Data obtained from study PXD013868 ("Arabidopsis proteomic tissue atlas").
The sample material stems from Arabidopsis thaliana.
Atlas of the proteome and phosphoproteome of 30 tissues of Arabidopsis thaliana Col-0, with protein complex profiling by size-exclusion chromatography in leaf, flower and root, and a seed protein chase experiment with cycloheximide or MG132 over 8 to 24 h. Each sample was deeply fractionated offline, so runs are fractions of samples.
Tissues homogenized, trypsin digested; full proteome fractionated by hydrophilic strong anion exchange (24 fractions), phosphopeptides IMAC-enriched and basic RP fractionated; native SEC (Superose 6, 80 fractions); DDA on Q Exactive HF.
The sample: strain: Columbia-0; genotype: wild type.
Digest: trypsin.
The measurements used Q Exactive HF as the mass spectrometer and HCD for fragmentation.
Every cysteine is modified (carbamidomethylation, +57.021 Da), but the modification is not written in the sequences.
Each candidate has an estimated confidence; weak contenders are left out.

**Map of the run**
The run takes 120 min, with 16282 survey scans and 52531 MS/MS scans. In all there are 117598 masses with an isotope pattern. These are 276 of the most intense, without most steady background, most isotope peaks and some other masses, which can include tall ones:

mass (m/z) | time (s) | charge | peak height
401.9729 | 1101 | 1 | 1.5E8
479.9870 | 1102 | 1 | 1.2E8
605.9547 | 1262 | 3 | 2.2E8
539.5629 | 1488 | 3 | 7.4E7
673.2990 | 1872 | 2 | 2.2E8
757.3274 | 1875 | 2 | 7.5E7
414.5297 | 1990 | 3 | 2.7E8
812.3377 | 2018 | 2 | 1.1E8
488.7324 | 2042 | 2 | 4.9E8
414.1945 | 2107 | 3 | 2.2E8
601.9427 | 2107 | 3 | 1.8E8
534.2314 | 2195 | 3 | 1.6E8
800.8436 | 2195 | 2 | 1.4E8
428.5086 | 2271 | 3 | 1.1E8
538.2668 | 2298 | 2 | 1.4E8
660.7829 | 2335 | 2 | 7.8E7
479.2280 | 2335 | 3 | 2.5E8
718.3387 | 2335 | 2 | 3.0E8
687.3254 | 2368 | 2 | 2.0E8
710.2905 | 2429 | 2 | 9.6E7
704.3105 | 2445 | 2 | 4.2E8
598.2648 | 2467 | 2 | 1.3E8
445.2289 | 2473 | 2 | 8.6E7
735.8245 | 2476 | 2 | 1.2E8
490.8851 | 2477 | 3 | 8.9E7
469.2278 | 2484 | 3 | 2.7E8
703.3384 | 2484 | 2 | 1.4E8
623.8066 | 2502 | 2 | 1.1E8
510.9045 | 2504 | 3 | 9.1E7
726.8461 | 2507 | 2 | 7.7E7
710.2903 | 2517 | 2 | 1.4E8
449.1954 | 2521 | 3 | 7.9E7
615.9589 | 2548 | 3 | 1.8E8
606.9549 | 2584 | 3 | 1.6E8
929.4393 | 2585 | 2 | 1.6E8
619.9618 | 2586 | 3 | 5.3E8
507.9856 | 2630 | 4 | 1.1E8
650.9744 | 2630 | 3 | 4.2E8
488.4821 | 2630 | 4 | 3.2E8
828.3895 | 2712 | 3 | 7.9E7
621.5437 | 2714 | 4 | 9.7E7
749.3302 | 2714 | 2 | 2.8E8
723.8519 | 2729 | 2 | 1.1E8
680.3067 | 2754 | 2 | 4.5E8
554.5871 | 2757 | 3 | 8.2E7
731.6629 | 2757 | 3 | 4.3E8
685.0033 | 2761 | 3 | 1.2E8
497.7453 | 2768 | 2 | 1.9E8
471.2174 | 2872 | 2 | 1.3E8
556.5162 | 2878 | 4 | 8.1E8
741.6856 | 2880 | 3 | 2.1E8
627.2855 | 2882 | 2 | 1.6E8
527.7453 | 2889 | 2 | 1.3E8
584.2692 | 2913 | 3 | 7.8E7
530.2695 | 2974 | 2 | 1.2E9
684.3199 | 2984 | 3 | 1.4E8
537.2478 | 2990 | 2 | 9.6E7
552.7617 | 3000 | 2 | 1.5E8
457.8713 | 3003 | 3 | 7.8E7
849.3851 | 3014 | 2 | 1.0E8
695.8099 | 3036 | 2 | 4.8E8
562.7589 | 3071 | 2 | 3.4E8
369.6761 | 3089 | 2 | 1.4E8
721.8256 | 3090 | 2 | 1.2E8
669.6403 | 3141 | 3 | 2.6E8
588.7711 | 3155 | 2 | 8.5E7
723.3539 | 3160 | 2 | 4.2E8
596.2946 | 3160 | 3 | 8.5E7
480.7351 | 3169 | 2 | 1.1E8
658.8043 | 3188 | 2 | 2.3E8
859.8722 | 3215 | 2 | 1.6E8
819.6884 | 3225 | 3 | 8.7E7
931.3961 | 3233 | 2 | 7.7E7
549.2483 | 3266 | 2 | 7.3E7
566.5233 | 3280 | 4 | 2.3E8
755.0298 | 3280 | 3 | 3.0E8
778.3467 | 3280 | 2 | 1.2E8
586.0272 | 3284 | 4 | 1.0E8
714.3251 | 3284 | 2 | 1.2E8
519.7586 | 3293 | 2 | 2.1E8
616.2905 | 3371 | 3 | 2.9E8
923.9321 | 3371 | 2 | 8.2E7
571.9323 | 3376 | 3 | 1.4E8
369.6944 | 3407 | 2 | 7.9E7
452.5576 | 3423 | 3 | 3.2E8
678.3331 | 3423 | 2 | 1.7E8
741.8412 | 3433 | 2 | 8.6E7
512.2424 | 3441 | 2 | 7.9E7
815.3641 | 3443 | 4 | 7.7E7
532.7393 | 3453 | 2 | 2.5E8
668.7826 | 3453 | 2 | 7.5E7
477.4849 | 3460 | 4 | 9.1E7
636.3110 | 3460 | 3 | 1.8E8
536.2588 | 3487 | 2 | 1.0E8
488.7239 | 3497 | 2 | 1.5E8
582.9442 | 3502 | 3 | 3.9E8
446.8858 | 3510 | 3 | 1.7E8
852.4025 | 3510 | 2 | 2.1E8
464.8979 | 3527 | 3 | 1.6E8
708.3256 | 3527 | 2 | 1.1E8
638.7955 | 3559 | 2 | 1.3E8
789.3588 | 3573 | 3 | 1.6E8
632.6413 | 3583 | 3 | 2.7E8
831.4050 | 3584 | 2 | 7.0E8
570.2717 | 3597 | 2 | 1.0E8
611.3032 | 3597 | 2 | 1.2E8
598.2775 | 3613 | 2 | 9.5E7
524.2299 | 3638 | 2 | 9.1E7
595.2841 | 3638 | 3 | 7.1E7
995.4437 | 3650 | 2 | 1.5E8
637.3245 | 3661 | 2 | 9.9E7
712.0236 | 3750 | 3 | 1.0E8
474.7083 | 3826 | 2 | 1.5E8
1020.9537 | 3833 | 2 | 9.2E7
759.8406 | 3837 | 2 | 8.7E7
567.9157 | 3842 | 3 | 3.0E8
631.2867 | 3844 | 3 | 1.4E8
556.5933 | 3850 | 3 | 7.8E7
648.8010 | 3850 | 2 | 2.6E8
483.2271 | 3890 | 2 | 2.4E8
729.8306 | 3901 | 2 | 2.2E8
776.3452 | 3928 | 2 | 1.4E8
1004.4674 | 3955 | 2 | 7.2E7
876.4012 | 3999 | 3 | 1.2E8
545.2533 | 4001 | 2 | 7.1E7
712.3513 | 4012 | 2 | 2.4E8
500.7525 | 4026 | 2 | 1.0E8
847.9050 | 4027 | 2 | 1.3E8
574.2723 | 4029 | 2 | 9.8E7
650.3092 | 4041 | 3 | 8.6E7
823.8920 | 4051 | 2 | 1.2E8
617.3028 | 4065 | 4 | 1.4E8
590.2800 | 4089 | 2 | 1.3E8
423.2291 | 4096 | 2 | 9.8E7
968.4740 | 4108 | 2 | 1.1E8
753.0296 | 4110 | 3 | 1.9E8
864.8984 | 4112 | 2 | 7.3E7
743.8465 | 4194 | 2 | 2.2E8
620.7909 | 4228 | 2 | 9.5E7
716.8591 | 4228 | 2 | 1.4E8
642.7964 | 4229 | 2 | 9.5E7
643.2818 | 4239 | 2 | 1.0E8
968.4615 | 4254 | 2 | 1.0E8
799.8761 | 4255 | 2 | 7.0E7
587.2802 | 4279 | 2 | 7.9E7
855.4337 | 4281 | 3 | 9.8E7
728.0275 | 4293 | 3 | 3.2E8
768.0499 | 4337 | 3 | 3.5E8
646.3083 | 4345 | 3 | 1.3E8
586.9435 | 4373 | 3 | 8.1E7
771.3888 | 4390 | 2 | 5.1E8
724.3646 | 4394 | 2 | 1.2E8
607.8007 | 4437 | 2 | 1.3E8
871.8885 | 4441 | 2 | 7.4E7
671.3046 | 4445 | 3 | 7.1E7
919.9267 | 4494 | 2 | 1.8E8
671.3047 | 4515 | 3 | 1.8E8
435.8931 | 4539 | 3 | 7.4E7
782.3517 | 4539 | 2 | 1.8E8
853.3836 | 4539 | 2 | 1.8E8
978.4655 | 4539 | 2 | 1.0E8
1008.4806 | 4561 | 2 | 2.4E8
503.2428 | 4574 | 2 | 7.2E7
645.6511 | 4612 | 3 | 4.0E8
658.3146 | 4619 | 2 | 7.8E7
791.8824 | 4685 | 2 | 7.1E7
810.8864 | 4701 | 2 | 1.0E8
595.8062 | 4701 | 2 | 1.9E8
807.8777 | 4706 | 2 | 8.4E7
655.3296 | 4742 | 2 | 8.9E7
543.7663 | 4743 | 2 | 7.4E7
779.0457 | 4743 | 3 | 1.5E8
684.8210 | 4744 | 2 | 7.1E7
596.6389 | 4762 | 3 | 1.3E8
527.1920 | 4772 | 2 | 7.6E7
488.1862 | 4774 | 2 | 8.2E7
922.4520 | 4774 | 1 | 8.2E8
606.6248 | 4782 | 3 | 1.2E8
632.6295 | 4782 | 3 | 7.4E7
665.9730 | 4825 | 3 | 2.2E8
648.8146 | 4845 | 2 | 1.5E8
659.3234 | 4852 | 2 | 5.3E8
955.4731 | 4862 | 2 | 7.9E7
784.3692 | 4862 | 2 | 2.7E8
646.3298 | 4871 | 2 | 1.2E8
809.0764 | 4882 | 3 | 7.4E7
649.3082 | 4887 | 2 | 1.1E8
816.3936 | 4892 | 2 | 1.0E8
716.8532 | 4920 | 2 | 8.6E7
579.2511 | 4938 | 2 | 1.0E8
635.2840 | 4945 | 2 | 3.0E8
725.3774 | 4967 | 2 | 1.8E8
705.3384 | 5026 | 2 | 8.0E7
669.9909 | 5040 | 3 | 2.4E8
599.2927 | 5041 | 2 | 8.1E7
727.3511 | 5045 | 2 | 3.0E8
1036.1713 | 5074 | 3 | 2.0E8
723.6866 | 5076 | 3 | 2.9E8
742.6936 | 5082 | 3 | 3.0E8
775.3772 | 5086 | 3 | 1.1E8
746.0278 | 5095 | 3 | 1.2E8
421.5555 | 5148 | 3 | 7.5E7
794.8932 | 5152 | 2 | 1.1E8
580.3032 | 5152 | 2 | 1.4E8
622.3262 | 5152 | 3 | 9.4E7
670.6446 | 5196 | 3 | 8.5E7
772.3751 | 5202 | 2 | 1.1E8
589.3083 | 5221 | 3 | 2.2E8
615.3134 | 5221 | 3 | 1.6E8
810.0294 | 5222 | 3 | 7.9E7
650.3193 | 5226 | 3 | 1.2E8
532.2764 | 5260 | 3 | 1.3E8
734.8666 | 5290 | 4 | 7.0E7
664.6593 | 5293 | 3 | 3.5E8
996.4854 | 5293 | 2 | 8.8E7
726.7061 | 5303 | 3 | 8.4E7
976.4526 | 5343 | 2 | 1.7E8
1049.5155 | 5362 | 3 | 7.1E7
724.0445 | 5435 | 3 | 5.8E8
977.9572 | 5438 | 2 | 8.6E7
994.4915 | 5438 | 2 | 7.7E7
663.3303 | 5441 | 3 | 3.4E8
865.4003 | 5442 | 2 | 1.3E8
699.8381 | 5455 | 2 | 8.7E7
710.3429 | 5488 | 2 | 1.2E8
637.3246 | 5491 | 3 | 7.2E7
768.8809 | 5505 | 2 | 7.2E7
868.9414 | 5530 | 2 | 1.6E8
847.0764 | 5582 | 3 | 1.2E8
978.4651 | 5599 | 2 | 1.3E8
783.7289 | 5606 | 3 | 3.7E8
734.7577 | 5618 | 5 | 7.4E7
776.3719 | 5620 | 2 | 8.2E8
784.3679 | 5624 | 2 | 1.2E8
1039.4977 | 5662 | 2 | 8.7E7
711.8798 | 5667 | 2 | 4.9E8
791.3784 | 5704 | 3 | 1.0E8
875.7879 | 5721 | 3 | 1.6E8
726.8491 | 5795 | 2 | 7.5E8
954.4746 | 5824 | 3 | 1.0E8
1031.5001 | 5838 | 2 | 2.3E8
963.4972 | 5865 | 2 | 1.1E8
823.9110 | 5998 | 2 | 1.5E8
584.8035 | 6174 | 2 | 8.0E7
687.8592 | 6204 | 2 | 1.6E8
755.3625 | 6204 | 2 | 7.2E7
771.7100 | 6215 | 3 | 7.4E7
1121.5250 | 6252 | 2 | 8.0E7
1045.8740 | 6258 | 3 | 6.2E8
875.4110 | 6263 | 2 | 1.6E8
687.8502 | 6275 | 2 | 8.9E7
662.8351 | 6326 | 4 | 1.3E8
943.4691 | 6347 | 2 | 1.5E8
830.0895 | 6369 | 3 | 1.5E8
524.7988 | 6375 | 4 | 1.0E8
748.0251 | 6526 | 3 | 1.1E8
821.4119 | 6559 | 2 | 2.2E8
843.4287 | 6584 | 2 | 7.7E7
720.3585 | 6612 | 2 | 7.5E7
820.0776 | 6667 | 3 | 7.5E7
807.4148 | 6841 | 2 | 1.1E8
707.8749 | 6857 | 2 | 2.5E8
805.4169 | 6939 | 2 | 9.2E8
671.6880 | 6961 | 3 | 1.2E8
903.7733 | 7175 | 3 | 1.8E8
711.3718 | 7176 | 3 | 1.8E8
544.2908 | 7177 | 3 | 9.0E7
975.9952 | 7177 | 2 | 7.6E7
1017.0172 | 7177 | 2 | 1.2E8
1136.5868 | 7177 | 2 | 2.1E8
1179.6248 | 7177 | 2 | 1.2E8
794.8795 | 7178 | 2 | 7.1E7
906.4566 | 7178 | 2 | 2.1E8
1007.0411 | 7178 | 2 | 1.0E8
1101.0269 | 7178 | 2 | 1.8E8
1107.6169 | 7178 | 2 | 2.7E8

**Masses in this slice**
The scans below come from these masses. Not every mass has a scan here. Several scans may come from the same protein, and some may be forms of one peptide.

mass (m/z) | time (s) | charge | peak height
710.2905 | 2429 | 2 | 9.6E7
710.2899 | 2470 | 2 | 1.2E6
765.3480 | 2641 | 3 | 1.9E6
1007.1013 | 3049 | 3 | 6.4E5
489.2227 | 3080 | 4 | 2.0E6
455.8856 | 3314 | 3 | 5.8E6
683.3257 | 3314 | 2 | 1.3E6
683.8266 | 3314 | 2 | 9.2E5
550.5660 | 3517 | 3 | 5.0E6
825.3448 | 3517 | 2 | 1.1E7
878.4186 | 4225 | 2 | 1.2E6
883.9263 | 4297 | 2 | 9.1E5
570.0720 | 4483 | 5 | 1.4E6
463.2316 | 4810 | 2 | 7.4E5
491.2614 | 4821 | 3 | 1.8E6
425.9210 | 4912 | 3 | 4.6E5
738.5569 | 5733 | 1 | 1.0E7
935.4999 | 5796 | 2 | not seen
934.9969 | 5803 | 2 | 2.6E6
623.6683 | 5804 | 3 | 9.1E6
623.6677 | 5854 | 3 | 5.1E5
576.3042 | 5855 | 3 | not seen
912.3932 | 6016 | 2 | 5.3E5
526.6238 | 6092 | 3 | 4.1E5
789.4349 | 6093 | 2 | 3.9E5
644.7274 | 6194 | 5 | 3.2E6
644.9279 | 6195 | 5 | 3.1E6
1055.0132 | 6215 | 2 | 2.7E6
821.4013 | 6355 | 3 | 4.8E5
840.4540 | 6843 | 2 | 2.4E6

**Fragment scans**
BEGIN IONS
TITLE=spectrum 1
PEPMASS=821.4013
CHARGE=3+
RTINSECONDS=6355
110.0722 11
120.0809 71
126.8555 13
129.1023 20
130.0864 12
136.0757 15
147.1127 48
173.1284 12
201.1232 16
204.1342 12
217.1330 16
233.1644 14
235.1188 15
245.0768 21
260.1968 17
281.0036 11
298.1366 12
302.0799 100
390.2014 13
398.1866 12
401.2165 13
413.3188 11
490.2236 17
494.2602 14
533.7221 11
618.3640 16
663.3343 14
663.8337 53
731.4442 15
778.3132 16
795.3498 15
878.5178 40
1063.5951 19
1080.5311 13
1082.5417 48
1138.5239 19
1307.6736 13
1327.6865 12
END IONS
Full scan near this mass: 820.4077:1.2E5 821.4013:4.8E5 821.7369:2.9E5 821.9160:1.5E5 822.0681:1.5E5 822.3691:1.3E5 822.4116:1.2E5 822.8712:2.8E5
Call: HPWNIM[+15.9949]TTSADEGQFLNMLIK
Certainty: high
Labelled peaks:
mz,ion
120.0809,Imm-F
147.1127,y1
878.5178,y7
129.1023,y1-18
1063.5951,y9
490.2236,b8-18^2
260.1968,y2
618.3640,y5
731.4442,y6
235.1188,b2
1307.6736,y11
398.1866,b6^2
130.0864,y1-17
110.0722,Imm-H

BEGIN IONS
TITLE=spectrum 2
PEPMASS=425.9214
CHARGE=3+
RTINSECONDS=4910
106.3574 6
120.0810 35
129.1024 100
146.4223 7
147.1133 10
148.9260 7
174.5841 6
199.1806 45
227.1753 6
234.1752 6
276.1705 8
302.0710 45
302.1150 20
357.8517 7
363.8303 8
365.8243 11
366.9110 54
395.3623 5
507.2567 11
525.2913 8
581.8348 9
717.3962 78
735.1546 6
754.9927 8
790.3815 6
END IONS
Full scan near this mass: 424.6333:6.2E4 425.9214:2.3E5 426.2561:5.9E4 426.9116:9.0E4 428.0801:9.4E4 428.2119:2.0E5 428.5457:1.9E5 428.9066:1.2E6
Call: LLGFKPLSCLK
Certainty: high
Labelled peaks:
mz,ion
129.1024,y1-18
717.3962,y6
199.1806,a2
120.0810,Imm-F
507.2567,y4
147.1133,y1
581.8348,y10^2
525.2913,y9^2
227.1753,b2

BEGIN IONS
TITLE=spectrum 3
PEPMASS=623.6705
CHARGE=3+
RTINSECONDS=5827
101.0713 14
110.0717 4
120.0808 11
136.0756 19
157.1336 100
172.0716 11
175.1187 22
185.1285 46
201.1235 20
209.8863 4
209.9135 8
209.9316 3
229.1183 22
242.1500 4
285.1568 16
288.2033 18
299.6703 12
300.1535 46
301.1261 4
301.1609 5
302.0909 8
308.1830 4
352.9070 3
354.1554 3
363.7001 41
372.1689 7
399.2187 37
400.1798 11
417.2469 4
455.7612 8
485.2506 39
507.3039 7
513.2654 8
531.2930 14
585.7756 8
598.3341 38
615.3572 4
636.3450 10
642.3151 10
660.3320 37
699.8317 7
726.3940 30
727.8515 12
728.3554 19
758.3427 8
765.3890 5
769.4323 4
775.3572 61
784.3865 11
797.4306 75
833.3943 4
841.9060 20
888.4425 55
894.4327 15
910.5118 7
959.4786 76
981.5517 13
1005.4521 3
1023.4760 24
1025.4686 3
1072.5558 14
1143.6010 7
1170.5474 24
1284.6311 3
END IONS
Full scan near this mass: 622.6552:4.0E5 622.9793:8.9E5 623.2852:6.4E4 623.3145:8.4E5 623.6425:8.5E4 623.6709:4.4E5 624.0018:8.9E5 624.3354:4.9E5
Call: HYAILQAIALDENELR
Certainty: high
Labelled peaks:
mz,ion
959.4786,y8
797.4306,b7
775.3572,y6
888.4425,y7
363.7001,b6^2
485.2506,b4
598.3341,b5
399.2187,b7^2
660.3320,y5
726.3940,b6
175.1187,y1
229.1183,LD internal
201.1235,LD-28 internal
136.0756,Imm-Y
288.2033,y2
1072.5558,y9
531.2930,y4
101.0713,Imm-Q
981.5517,b9
299.6703,b5^2
642.3151,y5-18
455.7612,b8^2
372.1689,b3
910.5118,b8
1143.6010,y10
301.1261,b2
110.0717,Imm-H
769.4323,a7
417.2469,y3
242.1500,LQ internal
354.1554,b3-18
Probably mixed in: ALDLGNLFEEEEGFKR, 3+, precursor 622.98. Ions: b2 185.1285, b3 300.1535, y4 507.3039, y5 636.3450, y6 765.3890, y7 894.4327, y8 1023.4760, y9 1170.5474

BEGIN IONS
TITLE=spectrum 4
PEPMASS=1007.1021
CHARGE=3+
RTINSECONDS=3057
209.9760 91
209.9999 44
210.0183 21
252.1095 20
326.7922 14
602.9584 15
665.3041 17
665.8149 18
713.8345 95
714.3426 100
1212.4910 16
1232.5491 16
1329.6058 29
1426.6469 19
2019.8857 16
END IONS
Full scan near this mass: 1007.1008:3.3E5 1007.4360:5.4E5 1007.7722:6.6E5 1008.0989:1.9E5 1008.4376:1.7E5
Call: NHLSDTEASSSTTM[+15.9949]DPPPVQEMNTEER
Certainty: low
Labelled peaks:
mz,ion
714.3426,y12^2 isotope
713.8345,y12^2
1329.6058,y11
252.1095,b2
1426.6469,y12
665.3041,y11^2
1212.4910,b12-18
1232.5491,y10

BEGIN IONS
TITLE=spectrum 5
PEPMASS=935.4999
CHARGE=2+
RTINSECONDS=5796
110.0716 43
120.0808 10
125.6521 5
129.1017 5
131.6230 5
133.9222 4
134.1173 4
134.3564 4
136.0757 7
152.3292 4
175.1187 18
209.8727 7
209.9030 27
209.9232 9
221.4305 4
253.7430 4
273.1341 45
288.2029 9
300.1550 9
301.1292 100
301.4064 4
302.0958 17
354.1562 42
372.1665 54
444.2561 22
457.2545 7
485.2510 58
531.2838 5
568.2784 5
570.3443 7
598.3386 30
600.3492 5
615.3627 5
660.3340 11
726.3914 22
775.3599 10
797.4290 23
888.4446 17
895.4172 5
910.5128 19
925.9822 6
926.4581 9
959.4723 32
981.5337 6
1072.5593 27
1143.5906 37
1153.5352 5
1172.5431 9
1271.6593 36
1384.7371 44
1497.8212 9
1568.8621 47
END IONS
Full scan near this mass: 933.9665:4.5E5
Call: HYAILQAIALDENELR picked at isotope +1
Certainty: very high
Labelled peaks:
mz,ion
301.1292,b2
485.2510,b4
372.1665,b3
1568.8621,y14
273.1341,a2
1384.7371,y12
110.0716,Imm-H
354.1562,b3-18
1143.5906,y10
1271.6593,y11
959.4723,y8
598.3386,b5
1072.5593,y9
797.4290,b7
726.3914,b6
910.5128,b8
175.1187,y1
888.4446,y7
660.3340,y5
775.3599,y6
300.1550,ALD internal
288.2029,y2
1497.8212,y13
457.2545,a4
136.0757,Imm-Y
925.9822,p-18^2
531.2838,y4

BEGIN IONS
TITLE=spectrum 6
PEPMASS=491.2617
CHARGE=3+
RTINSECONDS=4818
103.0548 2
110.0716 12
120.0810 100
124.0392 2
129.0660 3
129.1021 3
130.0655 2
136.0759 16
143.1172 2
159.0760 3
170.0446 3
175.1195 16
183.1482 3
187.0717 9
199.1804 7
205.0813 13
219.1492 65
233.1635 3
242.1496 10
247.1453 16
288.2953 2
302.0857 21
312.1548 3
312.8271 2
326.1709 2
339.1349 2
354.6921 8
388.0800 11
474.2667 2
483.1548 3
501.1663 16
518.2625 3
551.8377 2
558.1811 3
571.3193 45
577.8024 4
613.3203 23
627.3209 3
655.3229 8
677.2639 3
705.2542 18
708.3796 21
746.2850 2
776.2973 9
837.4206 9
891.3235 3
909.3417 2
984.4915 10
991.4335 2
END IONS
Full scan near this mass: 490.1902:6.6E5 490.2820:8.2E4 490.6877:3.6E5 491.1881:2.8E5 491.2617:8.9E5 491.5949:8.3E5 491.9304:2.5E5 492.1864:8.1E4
Call: FVAGLFEHPLADR
Certainty: very high
Labelled peaks:
mz,ion
120.0810,Imm-F
219.1492,a2
571.3193,y5
613.3203,y11^2
708.3796,y6
175.1195,y1
247.1453,b2
110.0716,Imm-H
242.1496,AGL internal
984.4915,y8
837.4206,y7
187.0717,AD internal
354.6921,y6^2
577.8024,y10^2
159.0760,AD-28 internal
129.0660,AG internal
474.2667,y4

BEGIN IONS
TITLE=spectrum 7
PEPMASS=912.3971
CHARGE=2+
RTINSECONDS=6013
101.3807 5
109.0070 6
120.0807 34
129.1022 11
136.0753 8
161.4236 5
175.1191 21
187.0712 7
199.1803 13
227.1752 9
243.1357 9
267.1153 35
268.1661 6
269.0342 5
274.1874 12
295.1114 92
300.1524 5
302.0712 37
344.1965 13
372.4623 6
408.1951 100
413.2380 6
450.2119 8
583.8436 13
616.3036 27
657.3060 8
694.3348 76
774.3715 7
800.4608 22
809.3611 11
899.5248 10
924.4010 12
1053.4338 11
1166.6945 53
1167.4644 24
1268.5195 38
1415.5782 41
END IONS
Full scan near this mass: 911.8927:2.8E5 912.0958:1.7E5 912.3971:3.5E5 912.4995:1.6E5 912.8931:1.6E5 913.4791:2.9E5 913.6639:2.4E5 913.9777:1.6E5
Call: M[+15.9949]FLFTNEDDPFGSMR picked at isotope +1
Certainty: very high
Labelled peaks:
mz,ion
408.1951,b3
295.1114,b2
694.3348,y6
1415.5782,y12
1268.5195,y11
267.1153,a2
120.0807,Imm-F
1167.4644,y10
175.1191,y1
344.1965,b3-64
1053.4338,y9
809.3611,y7
450.2119,y4

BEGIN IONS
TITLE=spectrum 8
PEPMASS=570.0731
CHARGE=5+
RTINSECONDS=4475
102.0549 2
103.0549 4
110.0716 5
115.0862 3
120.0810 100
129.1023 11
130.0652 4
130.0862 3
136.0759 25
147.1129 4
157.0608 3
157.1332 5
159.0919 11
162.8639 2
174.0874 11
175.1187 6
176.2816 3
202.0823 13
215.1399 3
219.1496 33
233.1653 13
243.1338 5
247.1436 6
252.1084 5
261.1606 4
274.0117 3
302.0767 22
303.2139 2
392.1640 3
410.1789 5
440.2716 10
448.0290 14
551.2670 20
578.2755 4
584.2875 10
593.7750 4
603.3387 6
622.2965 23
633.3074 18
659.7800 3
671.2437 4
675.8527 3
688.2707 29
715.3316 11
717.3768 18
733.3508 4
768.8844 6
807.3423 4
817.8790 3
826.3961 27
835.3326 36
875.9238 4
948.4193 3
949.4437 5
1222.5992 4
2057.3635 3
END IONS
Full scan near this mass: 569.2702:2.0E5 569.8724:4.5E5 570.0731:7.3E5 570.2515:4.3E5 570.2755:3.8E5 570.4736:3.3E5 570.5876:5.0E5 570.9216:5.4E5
Call: NHGTYDFIFVDADKDNYINYHKR picked at isotope +1
Certainty: very high
Labelled peaks:
mz,ion
120.0810,Imm-F
835.3326,b7
219.1496,FV-28 internal
688.2707,b6
826.3961,y13^2
136.0759,Imm-Y
551.2670,y13^3
633.3074,y15^3
717.3768,y5
233.1653,FI-28 internal
440.2716,y3
584.2875,y14^3
175.1187,y1
603.3387,y4
768.8844,y12^2
247.1436,FV internal
252.1084,b2
410.1789,b4
110.0716,Imm-H
261.1606,FI internal
671.2437,b6-17
733.3508,y11^2
807.3423,a7
875.9238,y14^2
1222.5992,y9
817.8790,y13-17^2
675.8527,y10^2
948.4193,b8
392.1640,b4-18
303.2139,y2

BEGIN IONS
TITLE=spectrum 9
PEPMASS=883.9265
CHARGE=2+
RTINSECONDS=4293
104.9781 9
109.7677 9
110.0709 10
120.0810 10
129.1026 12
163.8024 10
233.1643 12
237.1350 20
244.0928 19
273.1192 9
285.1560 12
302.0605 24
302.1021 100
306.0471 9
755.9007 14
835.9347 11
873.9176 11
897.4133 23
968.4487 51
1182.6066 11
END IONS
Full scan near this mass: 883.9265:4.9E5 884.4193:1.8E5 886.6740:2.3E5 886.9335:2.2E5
Call: GINEGNTIASYEELEK
Certainty: high
Labelled peaks:
mz,ion
968.4487,y8
897.4133,y7
285.1560,b3
129.1026,y1-18
1182.6066,y10
273.1192,GNT internal

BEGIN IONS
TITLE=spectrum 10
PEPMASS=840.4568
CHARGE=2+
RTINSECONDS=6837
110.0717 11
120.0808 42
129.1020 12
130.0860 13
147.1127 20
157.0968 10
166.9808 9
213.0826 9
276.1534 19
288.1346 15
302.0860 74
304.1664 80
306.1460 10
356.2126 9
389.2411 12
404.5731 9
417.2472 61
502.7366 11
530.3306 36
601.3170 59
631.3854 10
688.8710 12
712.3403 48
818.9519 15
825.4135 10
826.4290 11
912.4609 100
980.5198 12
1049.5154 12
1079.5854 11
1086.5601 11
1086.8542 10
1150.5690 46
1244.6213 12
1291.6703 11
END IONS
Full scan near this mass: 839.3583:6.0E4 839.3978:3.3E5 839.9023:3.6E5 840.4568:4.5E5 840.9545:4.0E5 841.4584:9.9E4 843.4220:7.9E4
Call: [+43.0058]-LFLLTHPDVPDIEK
Certainty: high
Labelled peaks:
mz,ion
912.4609,y8
304.1664,b2
417.2472,b3
601.3170,y5
1150.5690,y10
120.0808,Imm-F
530.3306,b4
147.1127,y1
276.1534,y2
130.0860,y1-17
1049.5154,y9
389.2411,y3
688.8710,y12^2
129.1020,a1
980.5198,b8
110.0717,Imm-H
1291.6703,b11
1079.5854,b9
631.3854,b5
157.0968,b1

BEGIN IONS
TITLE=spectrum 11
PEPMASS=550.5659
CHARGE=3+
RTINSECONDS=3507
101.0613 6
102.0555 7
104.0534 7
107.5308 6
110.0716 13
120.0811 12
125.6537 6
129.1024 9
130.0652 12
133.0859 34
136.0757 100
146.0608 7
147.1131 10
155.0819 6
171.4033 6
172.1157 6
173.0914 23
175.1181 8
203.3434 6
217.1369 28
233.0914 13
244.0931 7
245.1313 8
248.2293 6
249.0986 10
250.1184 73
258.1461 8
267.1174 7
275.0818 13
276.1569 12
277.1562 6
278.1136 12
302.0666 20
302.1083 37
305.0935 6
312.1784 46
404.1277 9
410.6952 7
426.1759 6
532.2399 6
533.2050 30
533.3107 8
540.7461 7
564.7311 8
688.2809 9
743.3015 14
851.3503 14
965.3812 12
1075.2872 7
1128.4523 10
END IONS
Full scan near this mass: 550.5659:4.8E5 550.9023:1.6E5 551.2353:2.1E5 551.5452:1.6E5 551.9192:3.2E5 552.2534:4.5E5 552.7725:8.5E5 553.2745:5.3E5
Call: NYMIYNYCTDHR
Certainty: very high
Labelled peaks:
mz,ion
136.0757,Imm-Y
250.1184,a2
312.1784,y2
217.1369,MI-28 internal
851.3503,y6
110.0716,Imm-H
278.1136,b2
965.3812,y7
1128.4523,y8
688.2809,y5
245.1313,MI internal
175.1181,y1
564.7311,y8^2
104.0534,Imm-M
277.1562,IY internal
426.1759,y6^2

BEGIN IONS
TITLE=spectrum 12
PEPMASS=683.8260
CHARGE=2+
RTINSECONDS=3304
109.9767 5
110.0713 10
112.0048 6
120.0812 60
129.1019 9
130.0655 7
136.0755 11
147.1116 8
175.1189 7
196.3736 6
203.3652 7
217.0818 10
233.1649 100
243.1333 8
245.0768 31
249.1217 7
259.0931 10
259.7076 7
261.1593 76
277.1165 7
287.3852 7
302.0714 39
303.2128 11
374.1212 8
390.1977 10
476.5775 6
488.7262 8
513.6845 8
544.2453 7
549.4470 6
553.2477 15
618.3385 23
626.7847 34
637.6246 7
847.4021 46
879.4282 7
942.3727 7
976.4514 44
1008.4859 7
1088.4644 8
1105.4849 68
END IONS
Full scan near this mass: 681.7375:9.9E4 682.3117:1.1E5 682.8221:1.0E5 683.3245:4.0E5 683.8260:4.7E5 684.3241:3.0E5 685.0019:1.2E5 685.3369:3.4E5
Call: LFEEGGDWERK picked at isotope +1
Certainty: very high
Labelled peaks:
mz,ion
233.1649,a2
261.1593,b2
1105.4849,y9
120.0812,Imm-F
847.4021,y7
976.4514,y8
626.7847,y10^2
618.3385,y4
553.2477,y9^2
303.2128,y2
390.1977,b3
259.0931,EE internal
129.1019,y1-18
147.1116,y1
1088.4644,y9-17
488.7262,y8^2
544.2453,y9-18^2
277.1165,FE internal
249.1217,FE-28 internal

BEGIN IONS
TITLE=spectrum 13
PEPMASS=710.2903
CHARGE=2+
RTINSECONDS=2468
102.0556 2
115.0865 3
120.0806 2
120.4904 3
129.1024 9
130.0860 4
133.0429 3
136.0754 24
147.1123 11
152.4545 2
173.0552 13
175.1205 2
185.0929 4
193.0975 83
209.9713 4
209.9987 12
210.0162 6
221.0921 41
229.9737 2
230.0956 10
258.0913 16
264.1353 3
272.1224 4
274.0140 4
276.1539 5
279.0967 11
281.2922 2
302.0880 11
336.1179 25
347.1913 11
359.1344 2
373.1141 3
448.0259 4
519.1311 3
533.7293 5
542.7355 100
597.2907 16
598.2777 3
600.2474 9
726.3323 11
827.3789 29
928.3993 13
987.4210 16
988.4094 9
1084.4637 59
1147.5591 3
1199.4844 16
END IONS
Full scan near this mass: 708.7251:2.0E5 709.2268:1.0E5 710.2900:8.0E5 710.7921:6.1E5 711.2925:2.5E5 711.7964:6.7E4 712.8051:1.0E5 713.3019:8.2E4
Call: GYDPCTESYAEK
Certainty: very high
Labelled peaks:
mz,ion
542.7355,y9^2
193.0975,a2
1084.4637,y9
221.0921,b2
827.3789,y7
336.1179,b3
136.0754,Imm-Y
987.4210,y8
1199.4844,y10
597.2907,y5
258.0913,PC internal
726.3323,y6
347.1913,y3
279.0967,YD internal
147.1123,y1
230.0956,PC-28 internal
600.2474,y10^2
129.1024,y1-18
276.1539,y2
533.7293,y9-18^2
130.0860,y1-17
133.0429,Imm-C(cam)
102.0556,Imm-E

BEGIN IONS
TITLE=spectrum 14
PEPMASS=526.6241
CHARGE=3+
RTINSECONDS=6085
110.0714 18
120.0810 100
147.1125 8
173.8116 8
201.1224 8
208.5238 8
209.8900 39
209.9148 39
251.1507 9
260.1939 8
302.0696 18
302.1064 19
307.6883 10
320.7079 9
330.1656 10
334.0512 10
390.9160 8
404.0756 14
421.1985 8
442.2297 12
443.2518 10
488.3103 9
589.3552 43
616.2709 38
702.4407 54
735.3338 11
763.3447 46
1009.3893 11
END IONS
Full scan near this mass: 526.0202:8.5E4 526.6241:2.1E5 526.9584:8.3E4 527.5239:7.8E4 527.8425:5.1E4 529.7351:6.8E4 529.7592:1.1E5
Call: LHSDYFLLTEVLK
Certainty: very high
Labelled peaks:
mz,ion
120.0810,Imm-F
702.4407,y6
763.3447,b6
589.3552,y5
616.2709,b5
110.0714,Imm-H
330.1656,TEV internal
443.2518,LTEV internal
251.1507,b2
488.3103,y4
147.1125,y1
260.1939,y2

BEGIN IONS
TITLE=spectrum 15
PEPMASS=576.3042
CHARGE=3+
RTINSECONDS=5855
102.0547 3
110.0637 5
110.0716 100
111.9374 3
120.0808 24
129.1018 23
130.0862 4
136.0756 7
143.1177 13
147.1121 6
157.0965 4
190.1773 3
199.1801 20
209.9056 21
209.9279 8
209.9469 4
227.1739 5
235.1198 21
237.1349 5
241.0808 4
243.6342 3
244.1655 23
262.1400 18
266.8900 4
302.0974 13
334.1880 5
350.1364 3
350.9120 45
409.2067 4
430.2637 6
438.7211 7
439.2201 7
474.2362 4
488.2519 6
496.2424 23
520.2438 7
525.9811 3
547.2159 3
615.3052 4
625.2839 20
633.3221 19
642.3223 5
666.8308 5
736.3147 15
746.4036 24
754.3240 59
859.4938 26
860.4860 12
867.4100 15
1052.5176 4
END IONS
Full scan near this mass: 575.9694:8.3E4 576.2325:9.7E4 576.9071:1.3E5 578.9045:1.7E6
Call: LIKEFDLIEESFDK picked at isotope +1
Certainty: very high
Labelled peaks:
mz,ion
754.3240,y6
859.4938,b7
746.4036,b6
120.0808,Imm-F
496.2424,y4
129.1018,y1-18
199.1801,a2
625.2839,y5
262.1400,y2
867.4100,y7
736.3147,y6-18
520.2438,KEFD internal
147.1121,y1
227.1739,b2
409.2067,y3
130.0862,y1-17
102.0547,Imm-E
350.1364,SFD internal

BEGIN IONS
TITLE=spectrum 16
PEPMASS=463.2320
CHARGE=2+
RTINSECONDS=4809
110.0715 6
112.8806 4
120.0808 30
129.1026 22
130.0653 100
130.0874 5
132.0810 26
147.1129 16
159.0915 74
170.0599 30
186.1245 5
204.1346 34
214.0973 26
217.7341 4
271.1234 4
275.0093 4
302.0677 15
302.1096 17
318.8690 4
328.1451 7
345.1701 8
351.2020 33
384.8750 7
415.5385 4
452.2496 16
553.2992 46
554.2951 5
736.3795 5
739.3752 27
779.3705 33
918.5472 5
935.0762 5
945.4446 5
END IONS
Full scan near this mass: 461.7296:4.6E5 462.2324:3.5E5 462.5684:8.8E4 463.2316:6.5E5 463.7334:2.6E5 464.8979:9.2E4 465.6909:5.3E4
Call: WWTTFGK
Certainty: very high
Labelled peaks:
mz,ion
159.0915,Imm-W
553.2992,y5
204.1346,y2
351.2020,y3
120.0808,Imm-F
739.3752,y6
129.1026,y1-18
452.2496,y4
147.1129,y1
345.1701,a2
186.1245,y2-18
130.0874,y1-17

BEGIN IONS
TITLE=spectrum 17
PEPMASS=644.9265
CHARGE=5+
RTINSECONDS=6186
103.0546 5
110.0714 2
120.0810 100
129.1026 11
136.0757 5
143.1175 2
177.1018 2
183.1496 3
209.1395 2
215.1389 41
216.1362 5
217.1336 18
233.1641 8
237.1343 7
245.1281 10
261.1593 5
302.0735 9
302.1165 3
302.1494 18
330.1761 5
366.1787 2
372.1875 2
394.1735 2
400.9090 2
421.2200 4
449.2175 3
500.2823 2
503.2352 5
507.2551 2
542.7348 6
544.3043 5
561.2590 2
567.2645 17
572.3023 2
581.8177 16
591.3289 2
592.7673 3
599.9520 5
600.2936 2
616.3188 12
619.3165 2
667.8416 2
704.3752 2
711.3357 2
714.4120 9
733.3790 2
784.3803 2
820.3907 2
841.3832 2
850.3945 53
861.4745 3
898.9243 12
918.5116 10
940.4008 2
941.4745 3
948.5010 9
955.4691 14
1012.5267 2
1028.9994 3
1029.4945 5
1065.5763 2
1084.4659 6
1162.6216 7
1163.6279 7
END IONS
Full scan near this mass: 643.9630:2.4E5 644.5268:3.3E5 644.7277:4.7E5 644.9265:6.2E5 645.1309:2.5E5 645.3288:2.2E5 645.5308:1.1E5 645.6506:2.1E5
Call: HVEHLPLDAHANSYDPLFPFGFGLNSKPV picked at isotope +2
Certainty: very high
Labelled peaks:
mz,ion
120.0810,Imm-F
850.3945,b15^2
215.1389,y2
302.1494,PFG internal
217.1336,FP-28 internal
567.2645,b15^3
581.8177,y11^2
955.4691,b17^2
616.3188,b5
898.9243,b16^2
245.1281,FP internal
918.5116,y9
714.4120,y7
233.1641,LF-28 internal
1163.6279,y11 isotope
1162.6216,y11
237.1343,b2
216.1362,SK internal
503.2352,b4
1029.4945,b18^2 isotope
261.1593,LF internal
544.3043,y5
136.0757,Imm-Y
330.1761,NSK internal
941.4745,b8
861.4745,y8
449.2175,FPFG internal
1028.9994,b18^2
209.1395,a2
110.0714,Imm-H
372.1875,GLNS internal
1012.5267,b9
366.1787,b3
667.8416,b12^2
784.3803,b14-17^2
1065.5763,y10
711.3357,b13^2
841.3832,b15-18^2

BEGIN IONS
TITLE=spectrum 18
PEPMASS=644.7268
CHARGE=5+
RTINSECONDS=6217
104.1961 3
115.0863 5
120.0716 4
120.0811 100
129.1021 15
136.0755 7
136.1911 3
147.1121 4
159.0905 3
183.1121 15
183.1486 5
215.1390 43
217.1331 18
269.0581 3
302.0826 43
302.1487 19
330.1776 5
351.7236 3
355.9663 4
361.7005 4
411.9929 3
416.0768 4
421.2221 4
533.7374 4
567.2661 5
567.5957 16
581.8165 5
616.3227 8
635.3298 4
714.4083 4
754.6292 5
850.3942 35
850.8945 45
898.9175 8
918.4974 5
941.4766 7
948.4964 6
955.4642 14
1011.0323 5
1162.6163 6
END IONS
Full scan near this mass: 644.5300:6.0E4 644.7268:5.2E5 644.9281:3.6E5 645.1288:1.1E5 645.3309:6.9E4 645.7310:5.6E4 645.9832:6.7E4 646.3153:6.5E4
Call: HVEHLPLDAHANSYDPLFPFGFGLNSKPV picked at isotope +1
Certainty: high
Labelled peaks:
mz,ion
120.0811,Imm-F
850.8945,b15^2 isotope
215.1390,y2
850.3942,b15^2
302.1487,PFG internal
567.5957,b15^3 isotope
955.4642,b17^2
616.3227,b5
898.9175,b16^2
136.0755,Imm-Y
941.4766,b8
1162.6163,y11
581.8165,y11^2
330.1776,NSK internal
567.2661,b15^3
918.4974,y9
714.4083,y7

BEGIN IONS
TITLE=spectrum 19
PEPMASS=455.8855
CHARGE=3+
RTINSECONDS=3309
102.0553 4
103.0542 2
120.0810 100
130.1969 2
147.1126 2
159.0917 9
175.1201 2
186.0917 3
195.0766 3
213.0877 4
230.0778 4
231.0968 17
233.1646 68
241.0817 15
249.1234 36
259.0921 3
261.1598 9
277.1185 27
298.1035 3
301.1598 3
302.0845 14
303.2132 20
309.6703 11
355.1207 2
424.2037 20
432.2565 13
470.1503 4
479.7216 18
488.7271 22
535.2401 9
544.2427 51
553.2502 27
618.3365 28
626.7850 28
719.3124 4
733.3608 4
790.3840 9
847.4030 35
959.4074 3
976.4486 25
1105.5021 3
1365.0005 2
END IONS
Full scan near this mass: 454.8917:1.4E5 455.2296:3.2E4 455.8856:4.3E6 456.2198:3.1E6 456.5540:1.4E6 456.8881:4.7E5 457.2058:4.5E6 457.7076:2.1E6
Call: LFEEGGDWERK
Certainty: very high
Labelled peaks:
mz,ion
120.0810,Imm-F
233.1646,a2
544.2427,y9-18^2
249.1234,FE-28 internal
847.4030,y7
618.3365,y4
626.7850,y10^2
277.1185,FE internal
553.2502,y9^2
976.4486,y8
488.7271,y8^2
303.2132,y2
424.2037,y7^2
479.7216,y8-18^2
231.0968,EE-28 internal
241.0817,EE-18 internal
432.2565,y3
309.6703,y4^2
261.1598,b2
159.0917,Imm-W
790.3840,y6
230.0778,GGD internal
102.0553,Imm-E
733.3608,y5
259.0921,EE internal
1105.5021,y9
301.1598,y4-17^2
147.1126,y1

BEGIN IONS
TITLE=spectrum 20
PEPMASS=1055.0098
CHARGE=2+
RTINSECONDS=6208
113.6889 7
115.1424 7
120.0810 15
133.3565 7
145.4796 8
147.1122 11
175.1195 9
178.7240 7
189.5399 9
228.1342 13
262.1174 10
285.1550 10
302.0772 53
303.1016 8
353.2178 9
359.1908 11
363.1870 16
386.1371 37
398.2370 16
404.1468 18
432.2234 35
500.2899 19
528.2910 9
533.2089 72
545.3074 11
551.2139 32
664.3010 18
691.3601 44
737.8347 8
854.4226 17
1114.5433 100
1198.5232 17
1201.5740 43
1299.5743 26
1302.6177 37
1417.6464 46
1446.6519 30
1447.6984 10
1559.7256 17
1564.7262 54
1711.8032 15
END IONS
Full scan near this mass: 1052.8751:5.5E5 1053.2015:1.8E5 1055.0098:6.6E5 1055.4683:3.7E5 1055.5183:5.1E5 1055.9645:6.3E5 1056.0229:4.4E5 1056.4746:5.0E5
Call: LGINFFDTSPYYGGTLSEK
Certainty: very high
Labelled peaks:
mz,ion
1114.5433,y10
1564.7262,y14
1417.6464,y13
691.3601,y7
1201.5740,y11
1302.6177,y12
432.2234,GINF internal
854.4226,y8
398.2370,b4
363.1870,y3
120.0810,Imm-F
228.1342,IN internal
545.3074,b5
359.1908,GTLS internal
147.1122,y1
262.1174,NF internal
285.1550,GIN internal

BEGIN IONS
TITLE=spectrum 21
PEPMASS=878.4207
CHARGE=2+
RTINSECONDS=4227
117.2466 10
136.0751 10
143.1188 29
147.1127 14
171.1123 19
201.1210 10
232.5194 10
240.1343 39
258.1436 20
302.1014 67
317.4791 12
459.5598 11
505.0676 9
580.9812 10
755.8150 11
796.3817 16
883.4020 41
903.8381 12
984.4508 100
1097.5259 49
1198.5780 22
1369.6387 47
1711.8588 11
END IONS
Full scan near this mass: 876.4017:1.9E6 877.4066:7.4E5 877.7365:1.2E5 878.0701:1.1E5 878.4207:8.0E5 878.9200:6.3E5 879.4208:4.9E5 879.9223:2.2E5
Call: GLSEGNTITSYEDLEK
Certainty: very high
Labelled peaks:
mz,ion
984.4508,y8
1097.5259,y9
1369.6387,y12
883.4020,y7
240.1343,b3-18
143.1188,a2
1198.5780,y10
258.1436,b3
171.1123,b2
147.1127,y1
201.1210,LS internal
136.0751,Imm-Y

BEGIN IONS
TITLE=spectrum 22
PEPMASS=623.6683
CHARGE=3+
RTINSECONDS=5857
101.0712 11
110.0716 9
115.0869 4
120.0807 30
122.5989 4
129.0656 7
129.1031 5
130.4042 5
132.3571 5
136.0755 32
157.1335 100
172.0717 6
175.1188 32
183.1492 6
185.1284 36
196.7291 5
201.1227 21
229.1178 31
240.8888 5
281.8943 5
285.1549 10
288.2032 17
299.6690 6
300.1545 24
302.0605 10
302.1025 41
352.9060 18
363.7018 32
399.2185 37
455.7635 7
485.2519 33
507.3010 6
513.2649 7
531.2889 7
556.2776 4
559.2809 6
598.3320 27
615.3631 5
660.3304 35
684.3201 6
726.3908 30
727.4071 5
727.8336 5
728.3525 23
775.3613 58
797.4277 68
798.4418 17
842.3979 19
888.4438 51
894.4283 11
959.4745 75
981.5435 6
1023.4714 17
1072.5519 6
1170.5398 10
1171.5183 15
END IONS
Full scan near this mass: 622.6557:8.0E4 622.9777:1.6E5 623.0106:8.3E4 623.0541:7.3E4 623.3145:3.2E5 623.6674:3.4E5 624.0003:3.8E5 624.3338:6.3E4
The same precursor as scan 3. The peaks in common include scan 3's y1, y2, y4, y5, y6, y7, y8 and y9.
Call: HYAILQAIALDENELR
Certainty: very high
Labelled peaks:
mz,ion
959.4745,y8
797.4277,b7
775.3613,y6
888.4438,y7
399.2185,b7^2
660.3304,y5
485.2519,b4
136.0755,Imm-Y
363.7018,b6^2
175.1188,y1
229.1178,LD internal
726.3908,b6
598.3320,b5
201.1227,LD-28 internal
288.2032,y2
101.0712,Imm-Q
110.0716,Imm-H
531.2889,y4
455.7635,b8^2
1072.5519,y9
299.6690,b5^2
981.5435,b9
Probably mixed in: ALDLGNLFEEEEGFKR, 3+, precursor 622.98. Ions: b2 185.1284, b3 300.1545, y4 507.3010, y7 894.4283, y8 1023.4714, y9 1170.5398

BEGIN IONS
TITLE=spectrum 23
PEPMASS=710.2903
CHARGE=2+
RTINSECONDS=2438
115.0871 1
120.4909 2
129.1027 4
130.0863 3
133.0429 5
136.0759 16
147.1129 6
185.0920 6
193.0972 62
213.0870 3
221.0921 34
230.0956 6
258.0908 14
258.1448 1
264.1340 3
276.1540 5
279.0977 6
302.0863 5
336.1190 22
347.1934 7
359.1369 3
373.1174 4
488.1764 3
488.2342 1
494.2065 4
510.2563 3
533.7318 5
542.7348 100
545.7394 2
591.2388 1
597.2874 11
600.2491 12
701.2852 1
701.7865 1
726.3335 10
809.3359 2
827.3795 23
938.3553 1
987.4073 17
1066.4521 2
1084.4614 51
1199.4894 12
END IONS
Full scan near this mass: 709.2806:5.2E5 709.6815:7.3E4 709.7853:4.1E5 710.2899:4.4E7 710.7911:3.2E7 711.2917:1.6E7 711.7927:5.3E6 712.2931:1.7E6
Same precursor as scan 13. Shared peaks include scan 13's y5, y6, y7, y8, y9, y9^2, y10 and y10^2.
Call: GYDPCTESYAEK
Certainty: very high
Labelled peaks:
mz,ion
542.7348,y9^2
193.0972,a2
1084.4614,y9
221.0921,b2
827.3795,y7
336.1190,b3
987.4073,y8
136.0759,Imm-Y
258.0908,PC internal
600.2491,y10^2
1199.4894,y10
597.2874,y5
726.3335,y6
347.1934,y3
185.0920,DP-28 internal
279.0977,YD internal
147.1129,y1
230.0956,PC-28 internal
533.7318,y9-18^2
133.0429,Imm-C(cam)
276.1540,y2
494.2065,y8^2
129.1027,y1-18
373.1174,DPC internal
359.1369,PCT internal
510.2563,y4
130.0863,y1-17
213.0870,DP internal
1066.4521,y9-18
258.1448,y2-18
701.7865,p-18^2 isotope
701.2852,p-18^2
591.2388,y10-18^2

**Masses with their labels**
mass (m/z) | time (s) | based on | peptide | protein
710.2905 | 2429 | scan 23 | GYDPCTESYAEK | SCPL24
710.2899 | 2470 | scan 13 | GYDPCTESYAEK | SCPL24
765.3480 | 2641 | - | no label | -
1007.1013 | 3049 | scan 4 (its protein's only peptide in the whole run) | NHLSDTEASSSTTM[+15.9949]DPPPVQEMNTEER (uncertain) | hypothetical protein (A0A178VV31), if the peptide is right (rests on one peptide)
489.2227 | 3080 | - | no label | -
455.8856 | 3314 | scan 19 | LFEEGGDWERK | RPN7
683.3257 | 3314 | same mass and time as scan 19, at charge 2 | LFEEGGDWERK | RPN7
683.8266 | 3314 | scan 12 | LFEEGGDWERK picked at isotope +1 | RPN7
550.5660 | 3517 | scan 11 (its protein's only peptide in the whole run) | NYMIYNYCTDHR | XTH24 (rests on one peptide)
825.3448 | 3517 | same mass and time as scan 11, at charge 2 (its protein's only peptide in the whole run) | NYMIYNYCTDHR | XTH24 (rests on one peptide)
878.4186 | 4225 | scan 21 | GLSEGNTITSYEDLEK | hypothetical protein (A0A7G2EV96)
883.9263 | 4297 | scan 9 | GINEGNTIASYEELEK | hypothetical protein (A0A7G2EV96)
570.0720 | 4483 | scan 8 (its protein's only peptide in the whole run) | NHGTYDFIFVDADKDNYINYHKR picked at isotope +1 | CCOAOMT1 (rests on one peptide)
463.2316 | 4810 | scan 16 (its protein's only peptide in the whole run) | WWTTFGK | RPS3 (rests on one peptide)
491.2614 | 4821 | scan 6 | FVAGLFEHPLADR | hypothetical protein (A0A7G2EV96)
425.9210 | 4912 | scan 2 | LLGFKPLSCLK | KU70
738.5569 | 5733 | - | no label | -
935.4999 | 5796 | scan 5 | HYAILQAIALDENELR picked at isotope +1 | KU70
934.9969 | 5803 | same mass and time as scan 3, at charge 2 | HYAILQAIALDENELR | KU70
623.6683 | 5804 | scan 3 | HYAILQAIALDENELR | KU70
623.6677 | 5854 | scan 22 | HYAILQAIALDENELR | KU70
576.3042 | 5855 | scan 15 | LIKEFDLIEESFDK picked at isotope +1 | KU70
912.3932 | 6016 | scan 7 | M[+15.9949]FLFTNEDDPFGSMR picked at isotope +1 | KU70
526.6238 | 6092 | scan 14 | LHSDYFLLTEVLK | hypothetical protein (A0A7G2EV96)
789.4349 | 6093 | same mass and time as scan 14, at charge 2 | LHSDYFLLTEVLK | hypothetical protein (A0A7G2EV96)
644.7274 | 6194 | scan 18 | HVEHLPLDAHANSYDPLFPFGFGLNSKPV picked at isotope +1 | hypothetical protein (A0A7G2EV96)
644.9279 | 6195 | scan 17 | HVEHLPLDAHANSYDPLFPFGFGLNSKPV picked at isotope +2 | hypothetical protein (A0A7G2EV96)
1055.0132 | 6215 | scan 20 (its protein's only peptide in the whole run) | LGINFFDTSPYYGGTLSEK | LGALDH (rests on one peptide)
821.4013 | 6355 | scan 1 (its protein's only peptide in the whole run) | HPWNIM[+15.9949]TTSADEGQFLNMLIK | CCOAOMT1 (rests on one peptide)
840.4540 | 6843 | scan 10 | [+43.0058]-LFLLTHPDVPDIEK | RPN7

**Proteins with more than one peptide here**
- Scans 1 and 8: 2 peptides of Caffeoyl-CoA O-methyltransferase 1 (CCOAOMT1, O49499). These scans cover residues 68-88 and 165-187 of its 259 residues.
- Scans 2, 3, 5, 7, 15 and 22: 4 peptides of ATP-dependent DNA helicase 2 subunit KU70 (KU70, Q9FQ08). These scans cover residues 118-131, 171-185, 357-367 and 500-515 of its 621 residues.
- Scans 6, 9, 14, 17, 18 and 21: 5 peptides of hypothetical protein (AT9943_LOCUS12928, A0A7G2EV96). These scans cover residues 195-210, 239-251, 321-333, 808-823 and 1166-1194 of its 1194 residues.
- Scans 10, 12 and 19: 2 peptides of 26S proteasome non-ATPase regulatory subunit 6 homolog (RPN7, Q93Y35). These scans cover residues 19-32 and 165-175 of its 387 residues.